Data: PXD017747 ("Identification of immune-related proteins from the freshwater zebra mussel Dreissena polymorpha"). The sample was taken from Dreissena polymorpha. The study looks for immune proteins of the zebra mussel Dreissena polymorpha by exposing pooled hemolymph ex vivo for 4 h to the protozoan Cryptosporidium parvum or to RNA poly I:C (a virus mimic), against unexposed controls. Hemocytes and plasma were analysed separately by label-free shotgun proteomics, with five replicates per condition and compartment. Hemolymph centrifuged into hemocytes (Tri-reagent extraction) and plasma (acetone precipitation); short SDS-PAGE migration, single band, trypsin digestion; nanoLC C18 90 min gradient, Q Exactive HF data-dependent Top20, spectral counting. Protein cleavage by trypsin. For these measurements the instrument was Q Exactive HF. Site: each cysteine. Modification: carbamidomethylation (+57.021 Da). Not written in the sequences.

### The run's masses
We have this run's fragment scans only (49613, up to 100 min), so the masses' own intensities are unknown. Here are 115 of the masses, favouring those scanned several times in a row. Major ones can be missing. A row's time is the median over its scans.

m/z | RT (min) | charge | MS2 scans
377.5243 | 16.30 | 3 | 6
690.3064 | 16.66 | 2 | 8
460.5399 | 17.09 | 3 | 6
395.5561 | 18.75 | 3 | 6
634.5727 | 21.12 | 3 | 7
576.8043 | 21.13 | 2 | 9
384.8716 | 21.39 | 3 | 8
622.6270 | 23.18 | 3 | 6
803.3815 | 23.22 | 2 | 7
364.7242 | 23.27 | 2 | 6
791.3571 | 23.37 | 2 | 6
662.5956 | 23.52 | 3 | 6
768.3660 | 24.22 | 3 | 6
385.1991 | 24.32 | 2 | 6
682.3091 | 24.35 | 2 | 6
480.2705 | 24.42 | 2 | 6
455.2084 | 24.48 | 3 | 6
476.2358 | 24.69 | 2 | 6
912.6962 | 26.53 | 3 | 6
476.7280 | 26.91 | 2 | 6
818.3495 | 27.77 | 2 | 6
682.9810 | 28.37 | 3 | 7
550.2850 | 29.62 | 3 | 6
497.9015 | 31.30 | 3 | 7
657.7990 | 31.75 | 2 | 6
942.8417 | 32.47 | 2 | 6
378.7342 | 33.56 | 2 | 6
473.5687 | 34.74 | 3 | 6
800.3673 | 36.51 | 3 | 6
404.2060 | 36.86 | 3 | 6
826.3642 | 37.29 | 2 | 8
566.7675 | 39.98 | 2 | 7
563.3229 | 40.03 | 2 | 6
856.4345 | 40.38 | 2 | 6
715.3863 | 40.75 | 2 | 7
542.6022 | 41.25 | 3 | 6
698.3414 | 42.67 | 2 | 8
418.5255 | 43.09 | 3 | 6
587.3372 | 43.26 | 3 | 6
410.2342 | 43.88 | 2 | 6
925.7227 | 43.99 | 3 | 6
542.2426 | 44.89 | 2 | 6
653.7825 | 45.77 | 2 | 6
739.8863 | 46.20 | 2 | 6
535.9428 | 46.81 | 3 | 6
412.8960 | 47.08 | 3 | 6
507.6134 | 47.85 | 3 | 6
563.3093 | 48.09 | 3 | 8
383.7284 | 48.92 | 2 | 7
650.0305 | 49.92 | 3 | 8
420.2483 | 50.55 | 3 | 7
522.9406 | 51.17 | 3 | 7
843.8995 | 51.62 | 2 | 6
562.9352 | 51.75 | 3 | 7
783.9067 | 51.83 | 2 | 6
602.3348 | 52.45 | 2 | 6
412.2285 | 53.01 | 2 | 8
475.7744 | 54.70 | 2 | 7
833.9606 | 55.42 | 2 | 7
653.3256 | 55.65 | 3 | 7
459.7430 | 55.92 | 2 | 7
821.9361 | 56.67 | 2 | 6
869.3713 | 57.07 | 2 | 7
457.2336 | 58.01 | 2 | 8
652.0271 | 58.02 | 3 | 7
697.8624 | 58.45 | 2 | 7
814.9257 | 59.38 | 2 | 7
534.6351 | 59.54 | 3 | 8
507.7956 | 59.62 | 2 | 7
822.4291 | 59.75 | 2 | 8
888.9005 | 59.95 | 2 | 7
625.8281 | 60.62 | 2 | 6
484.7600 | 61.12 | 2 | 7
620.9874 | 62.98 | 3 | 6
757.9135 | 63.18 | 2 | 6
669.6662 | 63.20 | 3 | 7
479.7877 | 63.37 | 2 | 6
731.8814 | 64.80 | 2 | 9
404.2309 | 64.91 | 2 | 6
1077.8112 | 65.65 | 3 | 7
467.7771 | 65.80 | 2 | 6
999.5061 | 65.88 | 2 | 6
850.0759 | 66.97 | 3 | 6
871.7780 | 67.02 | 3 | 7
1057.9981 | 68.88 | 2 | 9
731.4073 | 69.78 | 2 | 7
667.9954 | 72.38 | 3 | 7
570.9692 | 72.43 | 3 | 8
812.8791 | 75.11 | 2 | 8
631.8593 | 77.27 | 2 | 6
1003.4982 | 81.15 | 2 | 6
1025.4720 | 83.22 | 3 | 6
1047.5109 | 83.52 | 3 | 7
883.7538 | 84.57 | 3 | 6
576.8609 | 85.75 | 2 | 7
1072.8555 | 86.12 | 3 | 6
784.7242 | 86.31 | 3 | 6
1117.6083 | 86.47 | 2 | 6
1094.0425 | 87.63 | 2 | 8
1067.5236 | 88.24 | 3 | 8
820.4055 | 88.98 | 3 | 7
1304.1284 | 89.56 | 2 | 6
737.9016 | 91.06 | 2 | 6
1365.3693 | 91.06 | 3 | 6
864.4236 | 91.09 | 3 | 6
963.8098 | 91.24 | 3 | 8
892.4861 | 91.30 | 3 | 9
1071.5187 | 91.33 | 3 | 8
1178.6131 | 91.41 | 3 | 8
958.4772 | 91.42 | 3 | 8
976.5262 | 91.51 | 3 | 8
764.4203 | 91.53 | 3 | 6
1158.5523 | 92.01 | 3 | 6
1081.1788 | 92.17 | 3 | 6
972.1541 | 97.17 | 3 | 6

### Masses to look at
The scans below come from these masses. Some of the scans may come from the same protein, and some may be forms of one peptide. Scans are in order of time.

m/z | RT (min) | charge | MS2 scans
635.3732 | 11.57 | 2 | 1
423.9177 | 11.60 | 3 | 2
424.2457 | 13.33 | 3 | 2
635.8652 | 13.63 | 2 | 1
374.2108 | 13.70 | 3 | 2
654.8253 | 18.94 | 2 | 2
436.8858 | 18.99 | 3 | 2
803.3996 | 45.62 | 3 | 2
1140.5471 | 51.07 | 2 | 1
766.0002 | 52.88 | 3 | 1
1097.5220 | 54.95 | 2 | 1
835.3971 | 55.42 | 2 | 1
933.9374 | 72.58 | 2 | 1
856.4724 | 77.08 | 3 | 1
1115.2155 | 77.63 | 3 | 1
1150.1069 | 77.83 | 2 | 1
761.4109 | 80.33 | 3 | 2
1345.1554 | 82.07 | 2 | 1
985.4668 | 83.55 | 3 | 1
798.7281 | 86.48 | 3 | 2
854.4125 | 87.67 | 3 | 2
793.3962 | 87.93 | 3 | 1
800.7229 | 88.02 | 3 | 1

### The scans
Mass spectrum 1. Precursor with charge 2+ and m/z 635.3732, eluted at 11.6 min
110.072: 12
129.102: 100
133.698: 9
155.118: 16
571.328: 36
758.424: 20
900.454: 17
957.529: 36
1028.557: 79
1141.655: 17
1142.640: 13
Peaks accounted for:
- y7, 758.424
- y9, 957.529
- y10, 1028.557
- y11, 1141.655
- y11++, 571.328
- y1-H2O, 129.102
Candidate: KLAAQNNGIGRK
Confidence in the match: strong
Alternative assignments: none in contention
From: Uncharacterized protein (DPMN_117771, A0A9D4JPL9)

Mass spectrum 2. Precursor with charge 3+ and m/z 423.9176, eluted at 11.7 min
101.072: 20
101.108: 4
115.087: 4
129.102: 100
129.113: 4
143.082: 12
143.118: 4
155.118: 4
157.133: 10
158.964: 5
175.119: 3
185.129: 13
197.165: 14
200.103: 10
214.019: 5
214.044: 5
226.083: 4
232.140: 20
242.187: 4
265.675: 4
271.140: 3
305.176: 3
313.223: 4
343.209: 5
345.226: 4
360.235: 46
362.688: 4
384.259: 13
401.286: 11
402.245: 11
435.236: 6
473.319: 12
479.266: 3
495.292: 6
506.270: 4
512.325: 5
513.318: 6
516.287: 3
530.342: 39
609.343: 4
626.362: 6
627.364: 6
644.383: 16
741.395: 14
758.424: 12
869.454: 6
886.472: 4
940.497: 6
Peaks accounted for:
- y3, 360.235
- y4, 473.319
- y5, 530.342
- y5++, 265.675
- y6, 644.383
- y7, 758.424
- y8, 886.472
- y9++, 479.266
- b2, 242.187
- b3, 313.223
- b4, 384.259
- b5, 512.325
- b6, 626.362
- y1-H2O, 129.102
- y3-NH3, 343.209
- y5-NH3, 513.318
- y6-NH3, 627.364
- y7-NH3, 741.395
- y8-NH3, 869.454
- y8-NH3++, 435.236
- y9-NH3, 940.497
- y10-NH3++, 506.270
- b5-NH3, 495.292
- b6-NH3, 609.343
- b6-NH3++, 305.176
- a1, 101.108
- internal-AA-CO, 115.087
- internal-AA, 143.082
- internal-LA-CO, 157.133
- internal-LA, 185.129
- internal-AQ, 200.103
- internal-AAQ, 271.140
- imm Q, 101.072
- imm R, 129.113
Candidate: KLAAQNNGIGRK
Confidence in the match: very strong
Alternative assignments: none in contention
From: Uncharacterized protein (DPMN_117771, A0A9D4JPL9)

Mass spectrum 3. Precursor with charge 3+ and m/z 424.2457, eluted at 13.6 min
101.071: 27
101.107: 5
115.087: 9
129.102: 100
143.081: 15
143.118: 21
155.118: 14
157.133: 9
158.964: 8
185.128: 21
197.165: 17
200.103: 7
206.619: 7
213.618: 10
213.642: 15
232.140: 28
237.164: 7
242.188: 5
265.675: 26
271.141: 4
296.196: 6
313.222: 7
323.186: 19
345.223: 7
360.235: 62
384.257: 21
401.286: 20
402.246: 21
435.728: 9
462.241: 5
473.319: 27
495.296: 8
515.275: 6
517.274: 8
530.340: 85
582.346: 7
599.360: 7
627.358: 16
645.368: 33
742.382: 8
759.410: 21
Against scan 2, the neutral mass is about 0.98 Da heavier. The peaks in common include scan 2's b2, b3, b4, y3, y4, y5 and y5++. Moved by the same mass: that scan's y6 to 645.368, y7 to 759.410.
Peaks accounted for:
- y3, 360.235
- y4, 473.319
- y4++, 237.164
- y5, 530.340
- y5++, 265.675
- y6, 645.368
- y6++, 323.186
- y7, 759.410
- y10++, 515.275
- b2, 242.188
- b3, 313.222
- b4, 384.257
- y1-H2O, 129.102
- y7-NH3, 742.382
- y8-NH3++, 435.728
- b3-NH3, 296.196
- b5-NH3, 495.296
- a1, 101.107
- internal-AA-CO, 115.087
- internal-AA, 143.081
- internal-LA-CO, 157.133
- internal-LA, 185.128
- internal-AQ, 200.103
- internal-AAQ, 271.141
- imm Q, 101.071
Candidate: KLAAQNN[Deamidated]GIGRK
Confidence in the match: very strong
Alternative assignments: none in contention
From: Uncharacterized protein (DPMN_117771, A0A9D4JPL9)

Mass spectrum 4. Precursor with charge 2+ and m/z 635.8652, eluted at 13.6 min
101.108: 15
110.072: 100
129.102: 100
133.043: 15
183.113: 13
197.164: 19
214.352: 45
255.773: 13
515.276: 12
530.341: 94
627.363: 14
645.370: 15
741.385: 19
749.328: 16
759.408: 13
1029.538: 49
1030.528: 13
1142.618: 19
The same neutral mass as scan 3, in a different charge state and at about the same time. The peaks in common include scan 3's y5, y6, y7 and y10++.
Peaks accounted for:
- y5, 530.341
- y6, 645.370
- y7, 759.408
- y10, 1029.538
- y10++, 515.276
- y11, 1142.618
- b7, 741.385
- y1-H2O, 129.102
- a1, 101.108
- parent-NH3++, 627.363
Candidate: KLAAQNN[Deamidated]GIGRK
Confidence in the match: strong
Alternative assignments: none in contention
From: Uncharacterized protein (DPMN_117771, A0A9D4JPL9)

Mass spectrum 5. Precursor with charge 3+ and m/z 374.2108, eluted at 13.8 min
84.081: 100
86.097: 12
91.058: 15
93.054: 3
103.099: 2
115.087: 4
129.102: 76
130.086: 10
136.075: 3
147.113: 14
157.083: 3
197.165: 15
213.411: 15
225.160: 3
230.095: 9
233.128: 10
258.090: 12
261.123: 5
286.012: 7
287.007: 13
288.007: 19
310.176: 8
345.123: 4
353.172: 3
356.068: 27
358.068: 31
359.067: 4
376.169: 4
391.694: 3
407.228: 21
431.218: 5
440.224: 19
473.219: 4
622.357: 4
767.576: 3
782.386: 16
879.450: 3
Peaks accounted for:
- y1, 147.113
- y2, 310.176
- y3, 407.228
- y5, 622.357
- y6, 782.386
- y6++, 391.694
- y7++, 440.224
- y1-H2O, 129.102
- y1-NH3, 130.086
- y7-H2O++, 431.218
- b2-NH3, 225.160
- internal-PCS, 345.123
- internal-PCSK, 473.219
- imm K-NH3, 84.081
- imm L/I, 86.097
- imm Y, 136.075
Candidate: KLPCSKPYK
Confidence in the match: very strong
Alternative assignments: none in contention
From: Uncharacterized protein (DPMN_042641, A0A9D4CYZ4)

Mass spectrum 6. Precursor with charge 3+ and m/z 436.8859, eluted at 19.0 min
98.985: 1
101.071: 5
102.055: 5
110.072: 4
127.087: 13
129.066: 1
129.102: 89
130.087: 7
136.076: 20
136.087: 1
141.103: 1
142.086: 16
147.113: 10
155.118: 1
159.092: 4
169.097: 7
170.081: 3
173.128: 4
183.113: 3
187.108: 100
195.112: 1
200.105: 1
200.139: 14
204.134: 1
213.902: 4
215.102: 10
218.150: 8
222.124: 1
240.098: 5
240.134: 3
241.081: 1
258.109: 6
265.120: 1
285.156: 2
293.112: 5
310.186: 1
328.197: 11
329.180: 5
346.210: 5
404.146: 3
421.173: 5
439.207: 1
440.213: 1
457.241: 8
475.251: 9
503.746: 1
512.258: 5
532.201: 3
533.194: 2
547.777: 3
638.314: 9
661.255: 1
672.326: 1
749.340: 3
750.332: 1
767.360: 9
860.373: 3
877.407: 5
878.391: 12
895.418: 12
Peaks accounted for:
- y1, 147.113
- y2, 218.150
- y3, 346.210
- y4, 475.251
- y5, 638.314
- y6, 767.360
- y7, 895.418
- y8++, 512.258
- y9++, 547.777
- b2, 215.102
- y1-H2O, 129.102
- y1-NH3, 130.087
- y2-H2O, 200.139
- y3-H2O, 328.197
- y3-NH3, 329.180
- y4-H2O, 457.241
- y6-H2O, 749.340
- y6-NH3, 750.332
- y7-H2O, 877.407
- y7-NH3, 878.391
- y7-H2O++, 439.207
- y8-NH3++, 503.746
- a2, 187.108
- internal-QA, 200.105
- internal-QE-H2O, 240.098
- internal-QE, 258.109
- internal-EY-CO, 265.120
- internal-EY, 293.112
- internal-QEY, 421.173
- imm Q, 101.071
- imm E, 102.055
- imm Y, 136.076
Candidate: DVAKQEYEQAK
Confidence in the match: very strong
Alternative assignments: none in contention
From: Uncharacterized protein (DPMN_117771, A0A9D4JPL9)

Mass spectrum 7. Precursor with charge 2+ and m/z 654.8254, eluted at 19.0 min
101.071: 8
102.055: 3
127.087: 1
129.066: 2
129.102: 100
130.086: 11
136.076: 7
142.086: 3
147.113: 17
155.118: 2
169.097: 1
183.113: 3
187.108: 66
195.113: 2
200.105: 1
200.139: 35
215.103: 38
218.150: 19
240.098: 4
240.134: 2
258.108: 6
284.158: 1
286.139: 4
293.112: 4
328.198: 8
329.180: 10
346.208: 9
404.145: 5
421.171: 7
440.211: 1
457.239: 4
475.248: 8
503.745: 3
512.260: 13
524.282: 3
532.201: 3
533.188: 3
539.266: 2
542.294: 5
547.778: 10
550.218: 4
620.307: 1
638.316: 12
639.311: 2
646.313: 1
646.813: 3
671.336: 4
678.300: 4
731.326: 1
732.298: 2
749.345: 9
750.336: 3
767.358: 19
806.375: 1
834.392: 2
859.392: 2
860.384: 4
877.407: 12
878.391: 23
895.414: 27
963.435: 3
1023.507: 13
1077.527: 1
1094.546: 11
Same neutral mass as scan 6, in a different charge state and at about the same time. The peaks in common include scan 6's y2, y3, y4, y5, y6, y7, y8++ and y9++.
Peaks accounted for:
- y1, 147.113
- y2, 218.150
- y3, 346.208
- y4, 475.248
- y5, 638.316
- y6, 767.358
- y7, 895.414
- y8, 1023.507
- y8++, 512.260
- y9, 1094.546
- y9++, 547.778
- b2, 215.103
- b3, 286.139
- b5, 542.294
- b6, 671.336
- b7, 834.392
- b8, 963.435
- y1-H2O, 129.102
- y1-NH3, 130.086
- y2-H2O, 200.139
- y3-H2O, 328.198
- y3-NH3, 329.180
- y4-H2O, 457.239
- y5-H2O, 620.307
- y6-H2O, 749.345
- y6-NH3, 750.336
- y7-H2O, 877.407
- y7-NH3, 878.391
- y8-NH3++, 503.745
- y9-NH3, 1077.527
- y9-NH3++, 539.266
- b5-H2O, 524.282
- a2, 187.108
- parent-NH3++, 646.313
- internal-QE-H2O, 240.098
- internal-QE, 258.108
- internal-EY, 293.112
- internal-QEY, 421.171
- internal-QEYE, 550.218
- imm Q, 101.071
- imm E, 102.055
- imm Y, 136.076
Candidate: DVAKQEYEQAK
Confidence in the match: very strong
Alternative assignments: none in contention
From: Uncharacterized protein (DPMN_117771, A0A9D4JPL9)

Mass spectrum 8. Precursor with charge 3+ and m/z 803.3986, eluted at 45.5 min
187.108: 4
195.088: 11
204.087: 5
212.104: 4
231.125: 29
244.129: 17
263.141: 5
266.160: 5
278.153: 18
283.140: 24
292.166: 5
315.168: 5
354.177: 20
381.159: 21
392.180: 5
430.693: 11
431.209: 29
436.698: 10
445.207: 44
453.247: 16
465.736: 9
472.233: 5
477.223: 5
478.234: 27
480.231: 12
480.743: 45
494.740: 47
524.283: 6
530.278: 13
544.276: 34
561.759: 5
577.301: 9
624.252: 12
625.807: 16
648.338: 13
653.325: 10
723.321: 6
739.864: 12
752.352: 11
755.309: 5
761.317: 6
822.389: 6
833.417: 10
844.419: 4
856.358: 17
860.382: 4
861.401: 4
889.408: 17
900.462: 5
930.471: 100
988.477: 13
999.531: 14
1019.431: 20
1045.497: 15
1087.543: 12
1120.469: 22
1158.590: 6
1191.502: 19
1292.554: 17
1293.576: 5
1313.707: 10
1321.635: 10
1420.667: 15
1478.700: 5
Peaks accounted for:
- y2, 278.153
- y4, 478.234
- y5, 577.301
- y6, 648.338
- y8, 833.417
- y9, 930.471
- y9++, 465.736
- y10, 1045.497
- y11, 1158.590
- y12, 1321.635
- b2, 266.160
- b6, 752.352
- b7, 889.408
- b7++, 445.207
- b8, 988.477
- b8++, 494.740
- b9, 1087.543
- b9++, 544.276
- b10++, 625.807
- b12++, 739.864
- b7-NH3++, 436.698
- internal-HG, 195.088
- internal-VY, 263.141
- internal-PGQ, 283.140
- internal-PGQA, 354.177
- internal-YID, 392.180
- internal-PGQAV, 453.247
- internal-PGQAVA, 524.283
Candidate: KHGHYEHVVYIDPGQAVAEMK
Confidence in the match: very strong
Alternative assignments: none in contention
From: Uncharacterized protein (DPMN_117771, A0A9D4JPL9)
Likely also present: SVGATATYTCSEGFR [z=2] - b2 187.108, b3 244.129, b4 315.168, y6 755.309, y7 856.358, y8 1019.431, y9 1120.469, y10 1191.502, y11 1292.554

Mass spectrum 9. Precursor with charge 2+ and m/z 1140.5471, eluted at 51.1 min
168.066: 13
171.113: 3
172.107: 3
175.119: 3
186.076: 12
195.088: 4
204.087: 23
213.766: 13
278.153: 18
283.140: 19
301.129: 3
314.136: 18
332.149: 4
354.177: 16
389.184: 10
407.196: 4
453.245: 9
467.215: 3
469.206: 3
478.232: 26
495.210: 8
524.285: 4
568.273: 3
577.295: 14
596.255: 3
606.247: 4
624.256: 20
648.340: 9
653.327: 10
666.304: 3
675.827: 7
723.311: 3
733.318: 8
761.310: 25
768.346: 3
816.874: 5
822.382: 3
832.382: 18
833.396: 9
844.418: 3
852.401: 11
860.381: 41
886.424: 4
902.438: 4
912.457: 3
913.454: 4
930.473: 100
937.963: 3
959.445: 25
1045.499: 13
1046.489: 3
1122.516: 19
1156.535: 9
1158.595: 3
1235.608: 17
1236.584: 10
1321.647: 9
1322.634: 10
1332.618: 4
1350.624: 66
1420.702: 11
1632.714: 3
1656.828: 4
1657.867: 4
Compared with scan 8, the neutral mass is about 128.09 Da lighter. Recurring here: scan 8's y2, y4, y5, y6, y9, y10, y11 and y12. Shifted by that mass, divided by the ion's charge: that scan's b6 to 624.256 (b5 here), b7 to 761.310 (b6 here), b8 to 860.381 (b7 here), b9 to 959.445 (b8 here), b12++ to 675.827 (b11++ here).
Peaks accounted for:
- y2, 278.153
- y3, 407.196
- y4, 478.232
- y5, 577.295
- y6, 648.340
- y9, 930.473
- y10, 1045.499
- y11, 1158.595
- y12, 1321.647
- y13, 1420.702
- y15, 1656.828
- b2, 195.088
- b3, 332.149
- b4, 495.210
- b5, 624.256
- b6, 761.310
- b7, 860.381
- b8, 959.445
- b9, 1122.516
- b10, 1235.608
- b11, 1350.624
- b11++, 675.827
- b14++, 816.874
- b15++, 852.401
- y3-H2O, 389.184
- y9-H2O, 912.457
- y9-NH3, 913.454
- b3-H2O, 314.136
- b5-H2O, 606.247
- b11-H2O, 1332.618
- a4, 467.215
- a5, 596.255
- a6, 733.318
- a7, 832.382
- a11, 1322.634
- internal-AV, 171.113
- internal-PGQ, 283.140
- internal-HY, 301.129
- internal-PGQA, 354.177
- internal-PGQAV, 453.245
- internal-PGQAVA, 524.285
Candidate: HGHYEHVVYIDPGQAVAEMK
Confidence in the match: very strong
Alternative assignments: none in contention
From: Uncharacterized protein (DPMN_117771, A0A9D4JPL9)

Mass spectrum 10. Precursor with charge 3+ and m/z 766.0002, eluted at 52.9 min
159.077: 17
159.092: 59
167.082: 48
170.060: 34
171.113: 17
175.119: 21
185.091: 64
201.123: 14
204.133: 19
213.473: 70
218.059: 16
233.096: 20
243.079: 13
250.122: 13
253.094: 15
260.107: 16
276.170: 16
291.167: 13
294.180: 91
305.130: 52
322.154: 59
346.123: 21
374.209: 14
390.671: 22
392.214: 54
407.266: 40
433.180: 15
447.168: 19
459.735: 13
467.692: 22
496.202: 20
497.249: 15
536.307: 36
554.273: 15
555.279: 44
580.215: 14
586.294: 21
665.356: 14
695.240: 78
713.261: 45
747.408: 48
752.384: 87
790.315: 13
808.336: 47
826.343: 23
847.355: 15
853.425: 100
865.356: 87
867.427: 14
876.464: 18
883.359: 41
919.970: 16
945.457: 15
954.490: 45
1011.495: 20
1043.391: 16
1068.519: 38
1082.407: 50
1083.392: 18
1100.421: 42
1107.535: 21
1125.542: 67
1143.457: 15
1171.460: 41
Peaks accounted for:
- y2, 294.180
- y3, 407.266
- y3++, 204.133
- y4, 536.307
- y5, 665.356
- y6, 752.384
- y7, 853.425
- y8, 954.490
- y9, 1011.495
- y10, 1068.519
- y11, 1125.542
- b6, 713.261
- b7, 826.343
- b8, 883.359
- b9, 1043.391
- b10, 1100.421
- b11, 1171.460
- y2-H2O, 276.170
- y9-H2O++, 497.249
- y11-H2O, 1107.535
- y11-H2O++, 554.273
- b2-H2O, 243.079
- b5-H2O, 580.215
- b6-H2O, 695.240
- b7-H2O, 808.336
- b8-H2O, 865.356
- b8-H2O++, 433.180
- b10-H2O, 1082.407
- a2, 233.096
- a11, 1143.457
- internal-GT, 159.077
- internal-LG, 171.113
- internal-GC, 218.059
- internal-HD, 253.094
- internal-SEE, 346.123
Candidate: EMEAHDLGCGAGGGTTSEEIFK
Confidence in the match: moderate
Alternative assignments: none in contention

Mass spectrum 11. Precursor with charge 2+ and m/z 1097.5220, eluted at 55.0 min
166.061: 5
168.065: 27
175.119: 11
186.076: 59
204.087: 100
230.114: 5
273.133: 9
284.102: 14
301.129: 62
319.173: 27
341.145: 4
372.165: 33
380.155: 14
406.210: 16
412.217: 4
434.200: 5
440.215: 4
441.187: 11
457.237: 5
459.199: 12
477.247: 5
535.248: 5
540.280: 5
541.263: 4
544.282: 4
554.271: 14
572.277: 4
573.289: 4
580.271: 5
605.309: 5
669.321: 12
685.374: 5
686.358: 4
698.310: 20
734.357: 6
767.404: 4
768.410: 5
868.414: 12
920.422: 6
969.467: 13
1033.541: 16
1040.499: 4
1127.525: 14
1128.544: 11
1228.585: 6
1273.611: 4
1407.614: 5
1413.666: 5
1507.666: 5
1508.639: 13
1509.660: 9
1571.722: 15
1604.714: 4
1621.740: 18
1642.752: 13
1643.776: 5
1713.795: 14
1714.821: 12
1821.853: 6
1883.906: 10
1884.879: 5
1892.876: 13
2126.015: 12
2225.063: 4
Peaks accounted for:
- y3, 406.210
- y4, 477.247
- y5, 605.309
- y6, 734.357
- y7, 920.422
- y12, 1508.639
- y13, 1621.740
- y15, 1821.853
- y16, 1892.876
- b2, 301.129
- b3, 372.165
- b4, 459.199
- b5, 572.277
- b6, 685.374
- y13-NH3, 1604.714
- b4-H2O, 441.187
- b5-H2O, 554.271
- b7-H2O, 768.410
- a2, 273.133
Candidate: YHASILTNN[Deamidated]EEWEQACVK isolated at M+1
Confidence in the match: weak
Alternative assignments: YHASILTN[Deamidated]NEEWEQACVK isolated at M+1 - very weak; YHASILTNNEEWEQACVK isolated at M+2 - very weak
From: Cytosol aminopeptidase domain-containing protein (DPMN_170265, A0A9D4DXI0)

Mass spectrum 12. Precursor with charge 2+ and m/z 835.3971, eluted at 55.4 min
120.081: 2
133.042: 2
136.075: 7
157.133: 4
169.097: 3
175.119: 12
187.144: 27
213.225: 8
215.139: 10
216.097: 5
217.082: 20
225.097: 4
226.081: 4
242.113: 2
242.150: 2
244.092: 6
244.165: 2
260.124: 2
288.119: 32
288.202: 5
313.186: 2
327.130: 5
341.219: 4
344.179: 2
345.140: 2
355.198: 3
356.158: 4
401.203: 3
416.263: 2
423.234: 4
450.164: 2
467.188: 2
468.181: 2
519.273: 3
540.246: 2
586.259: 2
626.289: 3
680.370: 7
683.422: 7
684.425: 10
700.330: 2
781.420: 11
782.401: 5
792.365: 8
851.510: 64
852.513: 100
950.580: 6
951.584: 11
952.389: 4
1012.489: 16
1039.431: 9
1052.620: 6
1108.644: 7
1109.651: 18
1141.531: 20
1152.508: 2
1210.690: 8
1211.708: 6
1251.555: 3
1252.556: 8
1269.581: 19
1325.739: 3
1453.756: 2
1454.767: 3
Peaks accounted for:
- y1, 175.119
- y3, 423.234
- y6, 680.370
- y7, 781.420
- y9, 1012.489
- y10, 1141.531
- y11, 1269.581
- b2, 217.082
- b3, 288.119
- b4, 401.203
- y11-NH3, 1252.556
- y11-H2O++, 626.289
- a3, 260.124
- internal-AIQ, 313.186
- imm F, 120.081
- imm C(cam), 133.042
Candidate: TDAIQECATGTVFTR
Confidence in the match: very strong
Alternative assignments: none in contention
From: Uncharacterized protein (DPMN_042641, A0A9D4CYZ4)

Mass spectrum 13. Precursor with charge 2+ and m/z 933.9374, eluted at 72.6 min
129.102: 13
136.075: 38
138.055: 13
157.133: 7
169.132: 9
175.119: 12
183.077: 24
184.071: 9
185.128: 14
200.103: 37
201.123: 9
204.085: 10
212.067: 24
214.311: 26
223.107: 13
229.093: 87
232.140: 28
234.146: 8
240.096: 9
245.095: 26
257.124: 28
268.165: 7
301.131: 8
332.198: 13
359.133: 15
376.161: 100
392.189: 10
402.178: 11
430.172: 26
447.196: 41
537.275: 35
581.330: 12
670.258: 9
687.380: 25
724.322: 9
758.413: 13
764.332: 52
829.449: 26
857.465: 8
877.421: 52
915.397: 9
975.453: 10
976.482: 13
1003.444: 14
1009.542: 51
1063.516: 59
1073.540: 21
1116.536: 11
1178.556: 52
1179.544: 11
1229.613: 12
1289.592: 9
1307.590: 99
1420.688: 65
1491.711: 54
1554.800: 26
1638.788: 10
Peaks accounted for:
- y1, 175.119
- y2, 232.140
- y7, 764.332
- y8, 877.421
- y9, 976.482
- y10, 1063.516
- y11, 1178.556
- y12, 1307.590
- y13, 1420.688
- y14, 1491.711
- y15, 1638.788
- b2, 229.093
- b3, 376.161
- b4, 447.196
- y12-H2O, 1289.592
- b2-NH3, 212.067
- b3-NH3, 359.133
- b4-NH3, 430.172
- internal-AI-CO, 157.133
- internal-AI, 185.128
- internal-FAI, 332.198
Candidate: NNFAIEDSVICATAEGR
Confidence in the match: very strong
Alternative assignments: none in contention
From: Uncharacterized protein (DPMN_026760, A0A9D4REX1)

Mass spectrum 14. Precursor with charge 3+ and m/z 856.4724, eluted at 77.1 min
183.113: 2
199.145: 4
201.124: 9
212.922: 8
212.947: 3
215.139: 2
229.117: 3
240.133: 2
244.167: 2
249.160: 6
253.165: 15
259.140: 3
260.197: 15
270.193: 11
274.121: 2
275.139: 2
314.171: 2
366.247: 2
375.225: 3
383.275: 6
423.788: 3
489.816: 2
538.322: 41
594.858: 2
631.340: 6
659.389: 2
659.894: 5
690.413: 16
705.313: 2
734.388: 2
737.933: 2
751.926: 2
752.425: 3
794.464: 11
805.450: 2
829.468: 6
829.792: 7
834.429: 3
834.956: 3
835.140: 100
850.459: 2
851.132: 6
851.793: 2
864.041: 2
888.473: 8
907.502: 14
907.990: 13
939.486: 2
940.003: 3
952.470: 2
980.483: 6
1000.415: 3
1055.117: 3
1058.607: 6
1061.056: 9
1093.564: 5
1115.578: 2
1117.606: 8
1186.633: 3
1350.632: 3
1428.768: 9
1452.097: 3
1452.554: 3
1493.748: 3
Peaks accounted for:
- y6, 690.413
- y7, 805.450
- y8, 952.470
- b2, 270.193
- b3, 383.275
- b7++, 423.788
- b9++, 538.322
- b10++, 594.858
- b11++, 659.389
- b13++, 751.926
- b16++, 939.486
- y2-NH3, 259.140
- y8-CH4SO, 888.473
- y13-CH4SO, 1428.768
- b2-NH3, 253.165
- b3-NH3, 366.247
- b9-NH3, 1058.607
- parent-CH4SO+++, 835.140
- parent-H2O+++, 850.459
- internal-IEA, 314.171
- b13++ isotope, 752.425
Candidate: LRIPPLRNDIEANIM[Oxidation]DLSTITR
Confidence in the match: strong
Alternative assignments: none in contention
From: Uncharacterized protein (DPMN_117771, A0A9D4JPL9)

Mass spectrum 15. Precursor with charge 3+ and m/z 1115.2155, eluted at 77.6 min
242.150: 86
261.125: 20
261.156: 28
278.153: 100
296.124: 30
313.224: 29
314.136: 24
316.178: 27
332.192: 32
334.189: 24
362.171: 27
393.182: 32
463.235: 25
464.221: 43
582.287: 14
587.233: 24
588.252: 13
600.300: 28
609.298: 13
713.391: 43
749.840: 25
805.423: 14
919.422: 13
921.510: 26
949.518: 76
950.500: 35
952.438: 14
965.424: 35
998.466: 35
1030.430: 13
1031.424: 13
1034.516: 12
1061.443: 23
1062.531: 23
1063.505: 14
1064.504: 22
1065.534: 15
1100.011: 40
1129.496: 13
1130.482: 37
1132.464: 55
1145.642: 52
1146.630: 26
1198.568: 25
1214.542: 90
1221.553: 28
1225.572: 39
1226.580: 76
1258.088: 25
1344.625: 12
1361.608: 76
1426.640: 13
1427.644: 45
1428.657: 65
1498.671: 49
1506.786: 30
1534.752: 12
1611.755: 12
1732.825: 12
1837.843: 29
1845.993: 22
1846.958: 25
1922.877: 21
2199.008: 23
Peaks accounted for:
- y2, 278.153
- y3, 393.182
- y4, 464.221
- y9, 998.466
- y11, 1214.542
- y12, 1361.608
- y13, 1498.671
- y13++, 749.840
- y14, 1611.755
- y16, 1837.843
- y16++, 919.422
- y19, 2199.008
- y19++, 1100.011
- b3, 242.150
- b7, 600.300
- b8, 713.391
- b10, 949.518
- b12, 1145.642
- b15, 1506.786
- b18, 1845.993
- y2-NH3, 261.125
- y22-NH3++, 1258.088
- b7-H2O, 582.287
- internal-VHP, 334.189
- internal-PYT, 362.171
Candidate: AGLVSGDLVHPVPYTPELHFSEFNSSVADMK
Confidence in the match: strong
Alternative assignments: none in contention
From: Cytosol aminopeptidase domain-containing protein (DPMN_170265, A0A9D4DXI0)

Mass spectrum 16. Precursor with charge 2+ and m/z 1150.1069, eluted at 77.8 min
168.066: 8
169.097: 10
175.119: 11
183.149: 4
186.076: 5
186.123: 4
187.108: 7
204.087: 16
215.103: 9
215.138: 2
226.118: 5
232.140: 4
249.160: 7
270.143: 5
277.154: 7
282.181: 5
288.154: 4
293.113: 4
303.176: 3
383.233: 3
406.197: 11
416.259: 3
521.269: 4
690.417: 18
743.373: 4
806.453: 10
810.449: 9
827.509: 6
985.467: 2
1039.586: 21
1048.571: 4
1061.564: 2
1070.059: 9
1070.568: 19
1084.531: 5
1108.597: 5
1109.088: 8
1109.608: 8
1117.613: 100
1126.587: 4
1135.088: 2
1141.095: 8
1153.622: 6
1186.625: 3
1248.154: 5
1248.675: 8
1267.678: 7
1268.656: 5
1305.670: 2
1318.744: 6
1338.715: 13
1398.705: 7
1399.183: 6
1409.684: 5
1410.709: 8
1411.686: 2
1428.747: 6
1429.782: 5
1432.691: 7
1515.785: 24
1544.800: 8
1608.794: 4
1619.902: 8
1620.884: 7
Peaks accounted for:
- y1, 175.119
- y6, 690.417
- b7, 806.453
- b9, 1048.571
- b14, 1608.794
- b13-CH4SO, 1429.782
- b14-CH4SO, 1544.800
- a2, 183.149
- parent-CH4SO++, 1117.613
- parent-NH3++, 1141.095
Candidate: IPPLRNDIEANIM[Oxidation]DLSTITR isolated at M+1
Confidence in the match: weak
Alternative assignments: none in contention
From: Uncharacterized protein (DPMN_117771, A0A9D4JPL9), if the peptide is right

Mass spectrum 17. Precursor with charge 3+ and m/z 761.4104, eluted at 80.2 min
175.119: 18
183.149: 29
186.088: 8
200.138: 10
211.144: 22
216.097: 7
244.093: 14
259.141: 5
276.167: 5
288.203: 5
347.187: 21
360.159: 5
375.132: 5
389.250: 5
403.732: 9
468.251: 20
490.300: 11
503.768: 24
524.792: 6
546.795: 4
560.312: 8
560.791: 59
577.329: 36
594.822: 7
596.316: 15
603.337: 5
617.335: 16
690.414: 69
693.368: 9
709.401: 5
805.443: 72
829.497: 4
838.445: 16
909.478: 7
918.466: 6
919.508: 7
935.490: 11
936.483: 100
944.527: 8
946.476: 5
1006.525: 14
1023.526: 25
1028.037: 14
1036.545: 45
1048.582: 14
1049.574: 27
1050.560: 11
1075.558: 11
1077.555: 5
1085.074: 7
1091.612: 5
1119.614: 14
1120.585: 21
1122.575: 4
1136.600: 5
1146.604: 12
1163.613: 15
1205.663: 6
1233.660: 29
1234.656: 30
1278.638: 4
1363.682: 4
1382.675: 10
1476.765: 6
Peaks accounted for:
- y1, 175.119
- y2, 276.167
- y3, 389.250
- y4, 490.300
- y5, 577.329
- y6, 690.414
- y7, 805.443
- y8, 936.483
- y9, 1049.574
- y10, 1163.613
- y11, 1234.656
- y12, 1363.682
- y13, 1476.765
- y18++, 1036.545
- y19++, 1085.074
- b2, 211.144
- b7++, 403.732
- b9, 1048.582
- b9++, 524.792
- b10, 1119.614
- b10++, 560.312
- b11, 1233.660
- b11++, 617.335
- y2-NH3, 259.141
- y8-H2O, 918.466
- y18-NH3++, 1028.037
- a2, 183.149
- a11, 1205.663
- internal-AN, 186.088
- internal-IMD, 360.159
- internal-PLRND, 596.316
- internal-PPLRND, 693.368
- internal-PLRNDI, 709.401
Candidate: IPPLRNDIEANIMDLSTITR
Confidence in the match: very strong
Alternative assignments: none in contention
From: Uncharacterized protein (DPMN_117771, A0A9D4JPL9)

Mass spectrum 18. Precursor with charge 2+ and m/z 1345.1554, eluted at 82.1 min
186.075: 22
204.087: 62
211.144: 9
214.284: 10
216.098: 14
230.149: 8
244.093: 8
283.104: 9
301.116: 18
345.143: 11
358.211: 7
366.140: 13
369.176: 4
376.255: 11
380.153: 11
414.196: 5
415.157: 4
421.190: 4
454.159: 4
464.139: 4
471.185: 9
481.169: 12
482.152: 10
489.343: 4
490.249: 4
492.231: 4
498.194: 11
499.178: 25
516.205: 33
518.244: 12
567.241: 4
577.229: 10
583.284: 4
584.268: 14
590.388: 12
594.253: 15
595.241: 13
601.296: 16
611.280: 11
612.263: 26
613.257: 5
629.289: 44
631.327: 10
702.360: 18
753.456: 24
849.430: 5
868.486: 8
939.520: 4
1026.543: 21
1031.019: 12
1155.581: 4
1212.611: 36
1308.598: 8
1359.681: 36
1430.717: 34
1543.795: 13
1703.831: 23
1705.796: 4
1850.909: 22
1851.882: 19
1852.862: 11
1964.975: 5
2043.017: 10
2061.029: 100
Peaks accounted for:
- y3, 376.255
- y4, 489.343
- y5, 590.388
- y6, 753.456
- y7, 868.486
- y8, 939.520
- y9, 1026.543
- y10, 1155.581
- y11, 1212.611
- y12, 1359.681
- y13, 1430.717
- y14, 1543.795
- y15, 1703.831
- y16, 1850.909
- y18, 2061.029
- y18++, 1031.019
- b2, 216.098
- b3, 345.143
- b5, 516.205
- b6, 629.289
- y18-H2O, 2043.017
- b5-H2O, 498.194
- b5-NH3, 499.178
- b6-H2O, 611.280
- b6-NH3, 612.263
- a6, 601.296
- internal-IP, 211.144
- internal-TK, 230.149
- internal-NE, 244.093
- internal-NEG-H2O, 283.104
- internal-NEG, 301.116
- internal-PIF, 358.211
- internal-EGNI, 414.196
- internal-NEGN, 415.157
- internal-IFC, 421.190
- internal-FCLA, 492.231
- internal-PIFC, 518.244
- internal-PIFCL, 631.327
- internal-PIFCLA, 702.360
Candidate: TNEGNIPIFCLAFGESADYTLTKK
Confidence in the match: strong
Alternative assignments: none in contention
From: Uncharacterized protein (DPMN_117771, A0A9D4JPL9)

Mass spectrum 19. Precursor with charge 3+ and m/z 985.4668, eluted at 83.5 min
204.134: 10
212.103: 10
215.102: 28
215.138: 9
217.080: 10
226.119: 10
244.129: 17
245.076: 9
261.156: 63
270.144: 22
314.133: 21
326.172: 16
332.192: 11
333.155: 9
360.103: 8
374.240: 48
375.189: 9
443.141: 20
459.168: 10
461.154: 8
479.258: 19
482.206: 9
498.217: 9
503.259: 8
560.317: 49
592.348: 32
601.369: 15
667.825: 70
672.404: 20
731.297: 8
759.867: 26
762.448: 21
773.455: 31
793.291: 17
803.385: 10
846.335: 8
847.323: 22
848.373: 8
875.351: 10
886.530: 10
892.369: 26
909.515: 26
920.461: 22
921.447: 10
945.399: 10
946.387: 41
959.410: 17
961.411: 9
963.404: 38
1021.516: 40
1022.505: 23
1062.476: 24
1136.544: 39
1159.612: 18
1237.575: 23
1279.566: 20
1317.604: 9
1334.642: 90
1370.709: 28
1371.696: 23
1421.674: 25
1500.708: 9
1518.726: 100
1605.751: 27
Peaks accounted for:
- y2, 261.156
- y3, 374.240
- y4, 560.317
- y7, 920.461
- y8, 1021.516
- y9, 1136.544
- y10, 1237.575
- y11, 1334.642
- y11++, 667.825
- y12, 1421.674
- y13, 1518.726
- y13++, 759.867
- y14, 1605.751
- y14++, 803.385
- b2, 215.102
- b4, 459.168
- b8, 892.369
- b9, 963.404
- b10, 1062.476
- y2-NH3, 244.129
- y11-NH3, 1317.604
- y13-H2O, 1500.708
- b8-NH3, 875.351
- b9-H2O, 945.399
- b9-NH3, 946.387
- internal-DT, 217.080
- internal-DE, 245.076
- internal-PTD, 314.133
- internal-FNA, 333.155
- internal-DED, 360.103
- internal-SSLS, 375.189
- internal-DEDT, 461.154
- internal-PSPTD, 498.217
Candidate: VDEDTFNAAVSSLSPSPTDTCSLWLNK
Confidence in the match: very strong
Alternative assignments: none in contention
From: Cytosol aminopeptidase domain-containing protein (DPMN_170265, A0A9D4DXI0)

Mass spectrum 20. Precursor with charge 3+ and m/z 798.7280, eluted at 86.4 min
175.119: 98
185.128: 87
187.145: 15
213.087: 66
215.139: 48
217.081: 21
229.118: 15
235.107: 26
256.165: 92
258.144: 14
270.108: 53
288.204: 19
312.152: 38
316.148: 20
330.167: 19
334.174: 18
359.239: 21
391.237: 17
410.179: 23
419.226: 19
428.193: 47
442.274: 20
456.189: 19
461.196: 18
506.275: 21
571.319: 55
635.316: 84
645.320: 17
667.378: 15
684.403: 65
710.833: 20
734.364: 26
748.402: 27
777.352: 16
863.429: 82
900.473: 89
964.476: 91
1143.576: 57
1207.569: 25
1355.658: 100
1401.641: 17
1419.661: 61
Peaks accounted for:
- y1, 175.119
- y2, 288.204
- y3, 359.239
- y4, 506.275
- y5, 635.316
- y6, 748.402
- y7, 863.429
- y8, 964.476
- y10, 1207.569
- y12, 1419.661
- b2, 185.128
- b3, 256.165
- b4, 419.226
- b7, 734.364
- y4-CH4SO, 442.274
- y5-CH4SO, 571.319
- y6-CH4SO, 684.403
- y8-CH4SO, 900.473
- y10-CH4SO, 1143.576
- y12-CH4SO, 1355.658
- y12-H2O, 1401.641
- internal-TL-CO, 187.145
- internal-PD, 213.087
- internal-TL, 215.139
- internal-DT, 217.081
- internal-DI, 229.118
- internal-AY, 235.107
- internal-PDG, 270.108
- internal-DTL-H2O, 312.152
- internal-VDT, 316.148
- internal-DTL, 330.167
- internal-AYV, 334.174
- internal-PDGW, 456.189
Candidate: ALAYVDTLQPDGWTDIEM[Oxidation]ALR
Confidence in the match: very strong
Alternative assignments: none in contention
From: Uncharacterized protein (DPMN_117771, A0A9D4JPL9)

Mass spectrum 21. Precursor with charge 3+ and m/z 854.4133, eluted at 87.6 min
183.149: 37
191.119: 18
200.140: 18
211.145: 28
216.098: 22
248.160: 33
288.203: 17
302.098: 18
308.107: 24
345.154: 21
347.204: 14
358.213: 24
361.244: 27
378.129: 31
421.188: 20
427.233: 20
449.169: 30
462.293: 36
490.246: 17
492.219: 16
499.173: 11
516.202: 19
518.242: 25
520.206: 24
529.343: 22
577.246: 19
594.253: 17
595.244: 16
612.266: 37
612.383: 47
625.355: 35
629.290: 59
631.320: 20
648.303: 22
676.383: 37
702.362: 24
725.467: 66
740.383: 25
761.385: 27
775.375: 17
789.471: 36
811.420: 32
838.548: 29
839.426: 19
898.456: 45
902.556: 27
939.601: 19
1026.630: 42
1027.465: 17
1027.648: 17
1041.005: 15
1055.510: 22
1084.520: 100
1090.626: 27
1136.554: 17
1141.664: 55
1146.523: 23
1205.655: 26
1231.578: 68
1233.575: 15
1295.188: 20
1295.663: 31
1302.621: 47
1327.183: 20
Relative to scan 18, the neutral mass is about 128.08 Da lighter. The peaks in common include scan 18's b2, b5 and b6. Moved by the same mass: that scan's y9 to 898.456 (y8 here), y11 to 1084.520 (y10 here), y12 to 1231.578 (y11 here), y13 to 1302.621 (y12 here).
Peaks accounted for:
- y2, 248.160
- y3, 361.244
- y4, 462.293
- y5, 625.355
- y6, 740.383
- y7, 811.420
- y8, 898.456
- y10, 1084.520
- y11, 1231.578
- y12, 1302.621
- b2, 216.098
- b5, 516.202
- b6, 629.290
- b8, 839.426
- b10, 1146.523
- b5-NH3, 499.173
- b6-NH3, 612.266
- internal-PIF, 358.213
- internal-IFC, 421.188
- internal-PIFC, 518.242
- internal-PIFCLA, 702.362
Candidate: TNEGNIPIFCLAFGESADYTLTK
Confidence in the match: very strong
Alternative assignments: none in contention
From: Uncharacterized protein (DPMN_117771, A0A9D4JPL9)

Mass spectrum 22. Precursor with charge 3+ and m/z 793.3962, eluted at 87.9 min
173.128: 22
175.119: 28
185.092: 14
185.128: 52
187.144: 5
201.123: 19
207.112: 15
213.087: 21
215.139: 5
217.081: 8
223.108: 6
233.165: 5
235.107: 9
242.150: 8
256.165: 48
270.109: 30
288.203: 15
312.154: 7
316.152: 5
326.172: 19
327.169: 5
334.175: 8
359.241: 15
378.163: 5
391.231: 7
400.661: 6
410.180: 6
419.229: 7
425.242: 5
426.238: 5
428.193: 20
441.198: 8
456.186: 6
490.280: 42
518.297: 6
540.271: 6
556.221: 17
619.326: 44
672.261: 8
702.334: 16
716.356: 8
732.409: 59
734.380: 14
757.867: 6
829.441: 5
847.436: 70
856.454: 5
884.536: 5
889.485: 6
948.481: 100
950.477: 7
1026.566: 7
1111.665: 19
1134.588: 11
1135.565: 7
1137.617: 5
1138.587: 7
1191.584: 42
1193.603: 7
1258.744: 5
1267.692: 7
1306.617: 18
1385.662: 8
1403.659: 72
Compared with scan 20, this peptide measures about 16.00 Da lighter. The peaks in common include scan 20's b2, b3, b4, b7, y1, y2 and y3. Shifted by that mass: that scan's y4 to 490.280, y5 to 619.326, y6 to 732.409, y7 to 847.436, y8 to 948.481.
Peaks accounted for:
- y1, 175.119
- y2, 288.203
- y3, 359.241
- y4, 490.280
- y5, 619.326
- y6, 732.409
- y7, 847.436
- y8, 948.481
- y10, 1191.584
- y11, 1306.617
- y12, 1403.659
- y12++, 702.334
- b2, 185.128
- b3, 256.165
- b4, 419.229
- b5, 518.297
- b7, 734.380
- y12-H2O, 1385.662
- b7-H2O, 716.356
- b8-H2O, 829.441
- a4, 391.231
- internal-PD-CO, 185.092
- internal-TL-CO, 187.144
- internal-AY-CO, 207.112
- internal-PD, 213.087
- internal-TL, 215.139
- internal-DT, 217.081
- internal-AY, 235.107
- internal-LQ, 242.150
- internal-PDG, 270.109
- internal-VDT, 316.152
- internal-AYV, 334.175
- internal-YVD, 378.163
- internal-PDGW, 456.186
- internal-PDGWTD, 672.261
Candidate: ALAYVDTLQPDGWTDIEMALR
Confidence in the match: very strong
Alternative assignments: none in contention
From: Uncharacterized protein (DPMN_117771, A0A9D4JPL9)

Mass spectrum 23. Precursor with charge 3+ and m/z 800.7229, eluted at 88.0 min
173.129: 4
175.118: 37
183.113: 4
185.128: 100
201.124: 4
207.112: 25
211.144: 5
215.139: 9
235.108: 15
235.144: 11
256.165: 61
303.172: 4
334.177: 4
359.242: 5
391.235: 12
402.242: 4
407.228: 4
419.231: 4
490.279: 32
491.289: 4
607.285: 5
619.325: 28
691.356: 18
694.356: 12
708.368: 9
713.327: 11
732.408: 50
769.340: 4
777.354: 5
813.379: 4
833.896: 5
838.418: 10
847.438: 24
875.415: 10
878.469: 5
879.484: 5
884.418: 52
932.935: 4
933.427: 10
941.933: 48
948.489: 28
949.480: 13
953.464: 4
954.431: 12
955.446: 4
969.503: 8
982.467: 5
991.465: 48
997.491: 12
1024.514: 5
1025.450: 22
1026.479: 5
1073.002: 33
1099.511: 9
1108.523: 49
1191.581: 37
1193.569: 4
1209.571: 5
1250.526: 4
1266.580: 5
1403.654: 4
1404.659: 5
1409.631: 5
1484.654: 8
Relative to scan 22, the neutral mass is about 21.98 Da heavier. Shared peaks include scan 22's y1, y3, y4, y5, y6, y7, y8 and y10. Moved by the same mass, divided by the ion's charge: scan 22's y12++ to 713.327.
Peaks accounted for:
- y1, 175.118
- y3, 359.242
- y4, 490.279
- y5, 619.325
- y6, 732.408
- y7, 847.438
- y8, 948.489
- y10, 1191.581
- y12++, 713.327
- y13++, 777.354
- y14++, 833.896
- y15++, 884.418
- y16++, 941.933
- y17++, 991.465
- y18++, 1073.002
- y19++, 1108.523
- b2, 185.128
- b3, 256.165
- b4, 419.231
- b11, 1209.571
- b12, 1266.580
- y15-H2O++, 875.415
- y16-H2O++, 932.935
- y16-NH3++, 933.427
- y17-H2O++, 982.467
- y19-H2O++, 1099.511
- a4, 391.235
- internal-AY-CO, 207.112
- internal-TL, 215.139
- internal-AY, 235.108
- internal-AYV, 334.177
Candidate: ALAYVDTLQPDGWTDIEMALR, carrying a sodium ion in place of a proton (+21.982 Da) at an undetermined site
Confidence in the match: strong
Alternative assignments: none in contention
From: Uncharacterized protein (DPMN_117771, A0A9D4JPL9)

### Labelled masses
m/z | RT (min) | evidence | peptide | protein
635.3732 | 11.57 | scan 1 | KLAAQNNGIGRK | Uncharacterized protein (A0A9D4JPL9)
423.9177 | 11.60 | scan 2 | KLAAQNNGIGRK | Uncharacterized protein (A0A9D4JPL9)
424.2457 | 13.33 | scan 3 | KLAAQNN[Deamidated]GIGRK | Uncharacterized protein (A0A9D4JPL9)
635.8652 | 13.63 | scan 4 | KLAAQNN[Deamidated]GIGRK | Uncharacterized protein (A0A9D4JPL9)
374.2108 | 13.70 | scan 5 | KLPCSKPYK | Uncharacterized protein (A0A9D4CYZ4)
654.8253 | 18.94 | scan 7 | DVAKQEYEQAK | Uncharacterized protein (A0A9D4JPL9)
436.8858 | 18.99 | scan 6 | DVAKQEYEQAK | Uncharacterized protein (A0A9D4JPL9)
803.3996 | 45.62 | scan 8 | KHGHYEHVVYIDPGQAVAEMK | Uncharacterized protein (A0A9D4JPL9)
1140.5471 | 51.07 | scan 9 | HGHYEHVVYIDPGQAVAEMK | Uncharacterized protein (A0A9D4JPL9)
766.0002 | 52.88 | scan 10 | EMEAHDLGCGAGGGTTSEEIFK (uncertain) | -
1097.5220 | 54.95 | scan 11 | YHASILTNN[Deamidated]EEWEQACVK isolated at M+1 (uncertain) | Cytosol aminopeptidase domain-containing protein (A0A9D4DXI0)
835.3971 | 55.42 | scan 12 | TDAIQECATGTVFTR | Uncharacterized protein (A0A9D4CYZ4)
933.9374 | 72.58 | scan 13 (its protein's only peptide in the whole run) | NNFAIEDSVICATAEGR | Uncharacterized protein (A0A9D4REX1) (rests on one peptide)
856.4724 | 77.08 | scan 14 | LRIPPLRNDIEANIM[Oxidation]DLSTITR | Uncharacterized protein (A0A9D4JPL9)
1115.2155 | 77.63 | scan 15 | AGLVSGDLVHPVPYTPELHFSEFNSSVADMK | Cytosol aminopeptidase domain-containing protein (A0A9D4DXI0)
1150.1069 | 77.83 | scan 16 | IPPLRNDIEANIM[Oxidation]DLSTITR isolated at M+1 (uncertain) | Uncharacterized protein (A0A9D4JPL9), if the peptide is right
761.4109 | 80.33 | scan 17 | IPPLRNDIEANIMDLSTITR | Uncharacterized protein (A0A9D4JPL9)
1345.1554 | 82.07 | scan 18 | TNEGNIPIFCLAFGESADYTLTKK | Uncharacterized protein (A0A9D4JPL9)
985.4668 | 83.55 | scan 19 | VDEDTFNAAVSSLSPSPTDTCSLWLNK | Cytosol aminopeptidase domain-containing protein (A0A9D4DXI0)
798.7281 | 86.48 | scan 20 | ALAYVDTLQPDGWTDIEM[Oxidation]ALR | Uncharacterized protein (A0A9D4JPL9)
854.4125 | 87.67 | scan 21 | TNEGNIPIFCLAFGESADYTLTK | Uncharacterized protein (A0A9D4JPL9)
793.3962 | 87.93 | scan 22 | ALAYVDTLQPDGWTDIEMALR | Uncharacterized protein (A0A9D4JPL9)
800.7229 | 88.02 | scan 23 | ALAYVDTLQPDGWTDIEMALR plus a sodium ion in place of a proton (+21.982 Da), site not determined | Uncharacterized protein (A0A9D4JPL9)

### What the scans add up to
- Scans 1, 2, 3, 4, 6, 7, 8, 9, 14, 17, 18, 20, 21, 22 and 23: 9 peptides of Uncharacterized protein (DPMN_117771, A0A9D4JPL9). These scans cover residues 95-105, 149-169, 183-204, 337-357 and 403-437 of its 884 residues. Scan 16 may belong here too.
- Scans 5 and 12: 2 peptides of Uncharacterized protein (DPMN_042641, A0A9D4CYZ4). These scans cover residues 84-98 and 115-123 of its 159 residues.
- Scans 11, 15 and 19: 3 peptides of Cytosol aminopeptidase domain-containing protein (DPMN_170265, A0A9D4DXI0). These scans cover residues 46-72 and 378-426 of its 503 residues.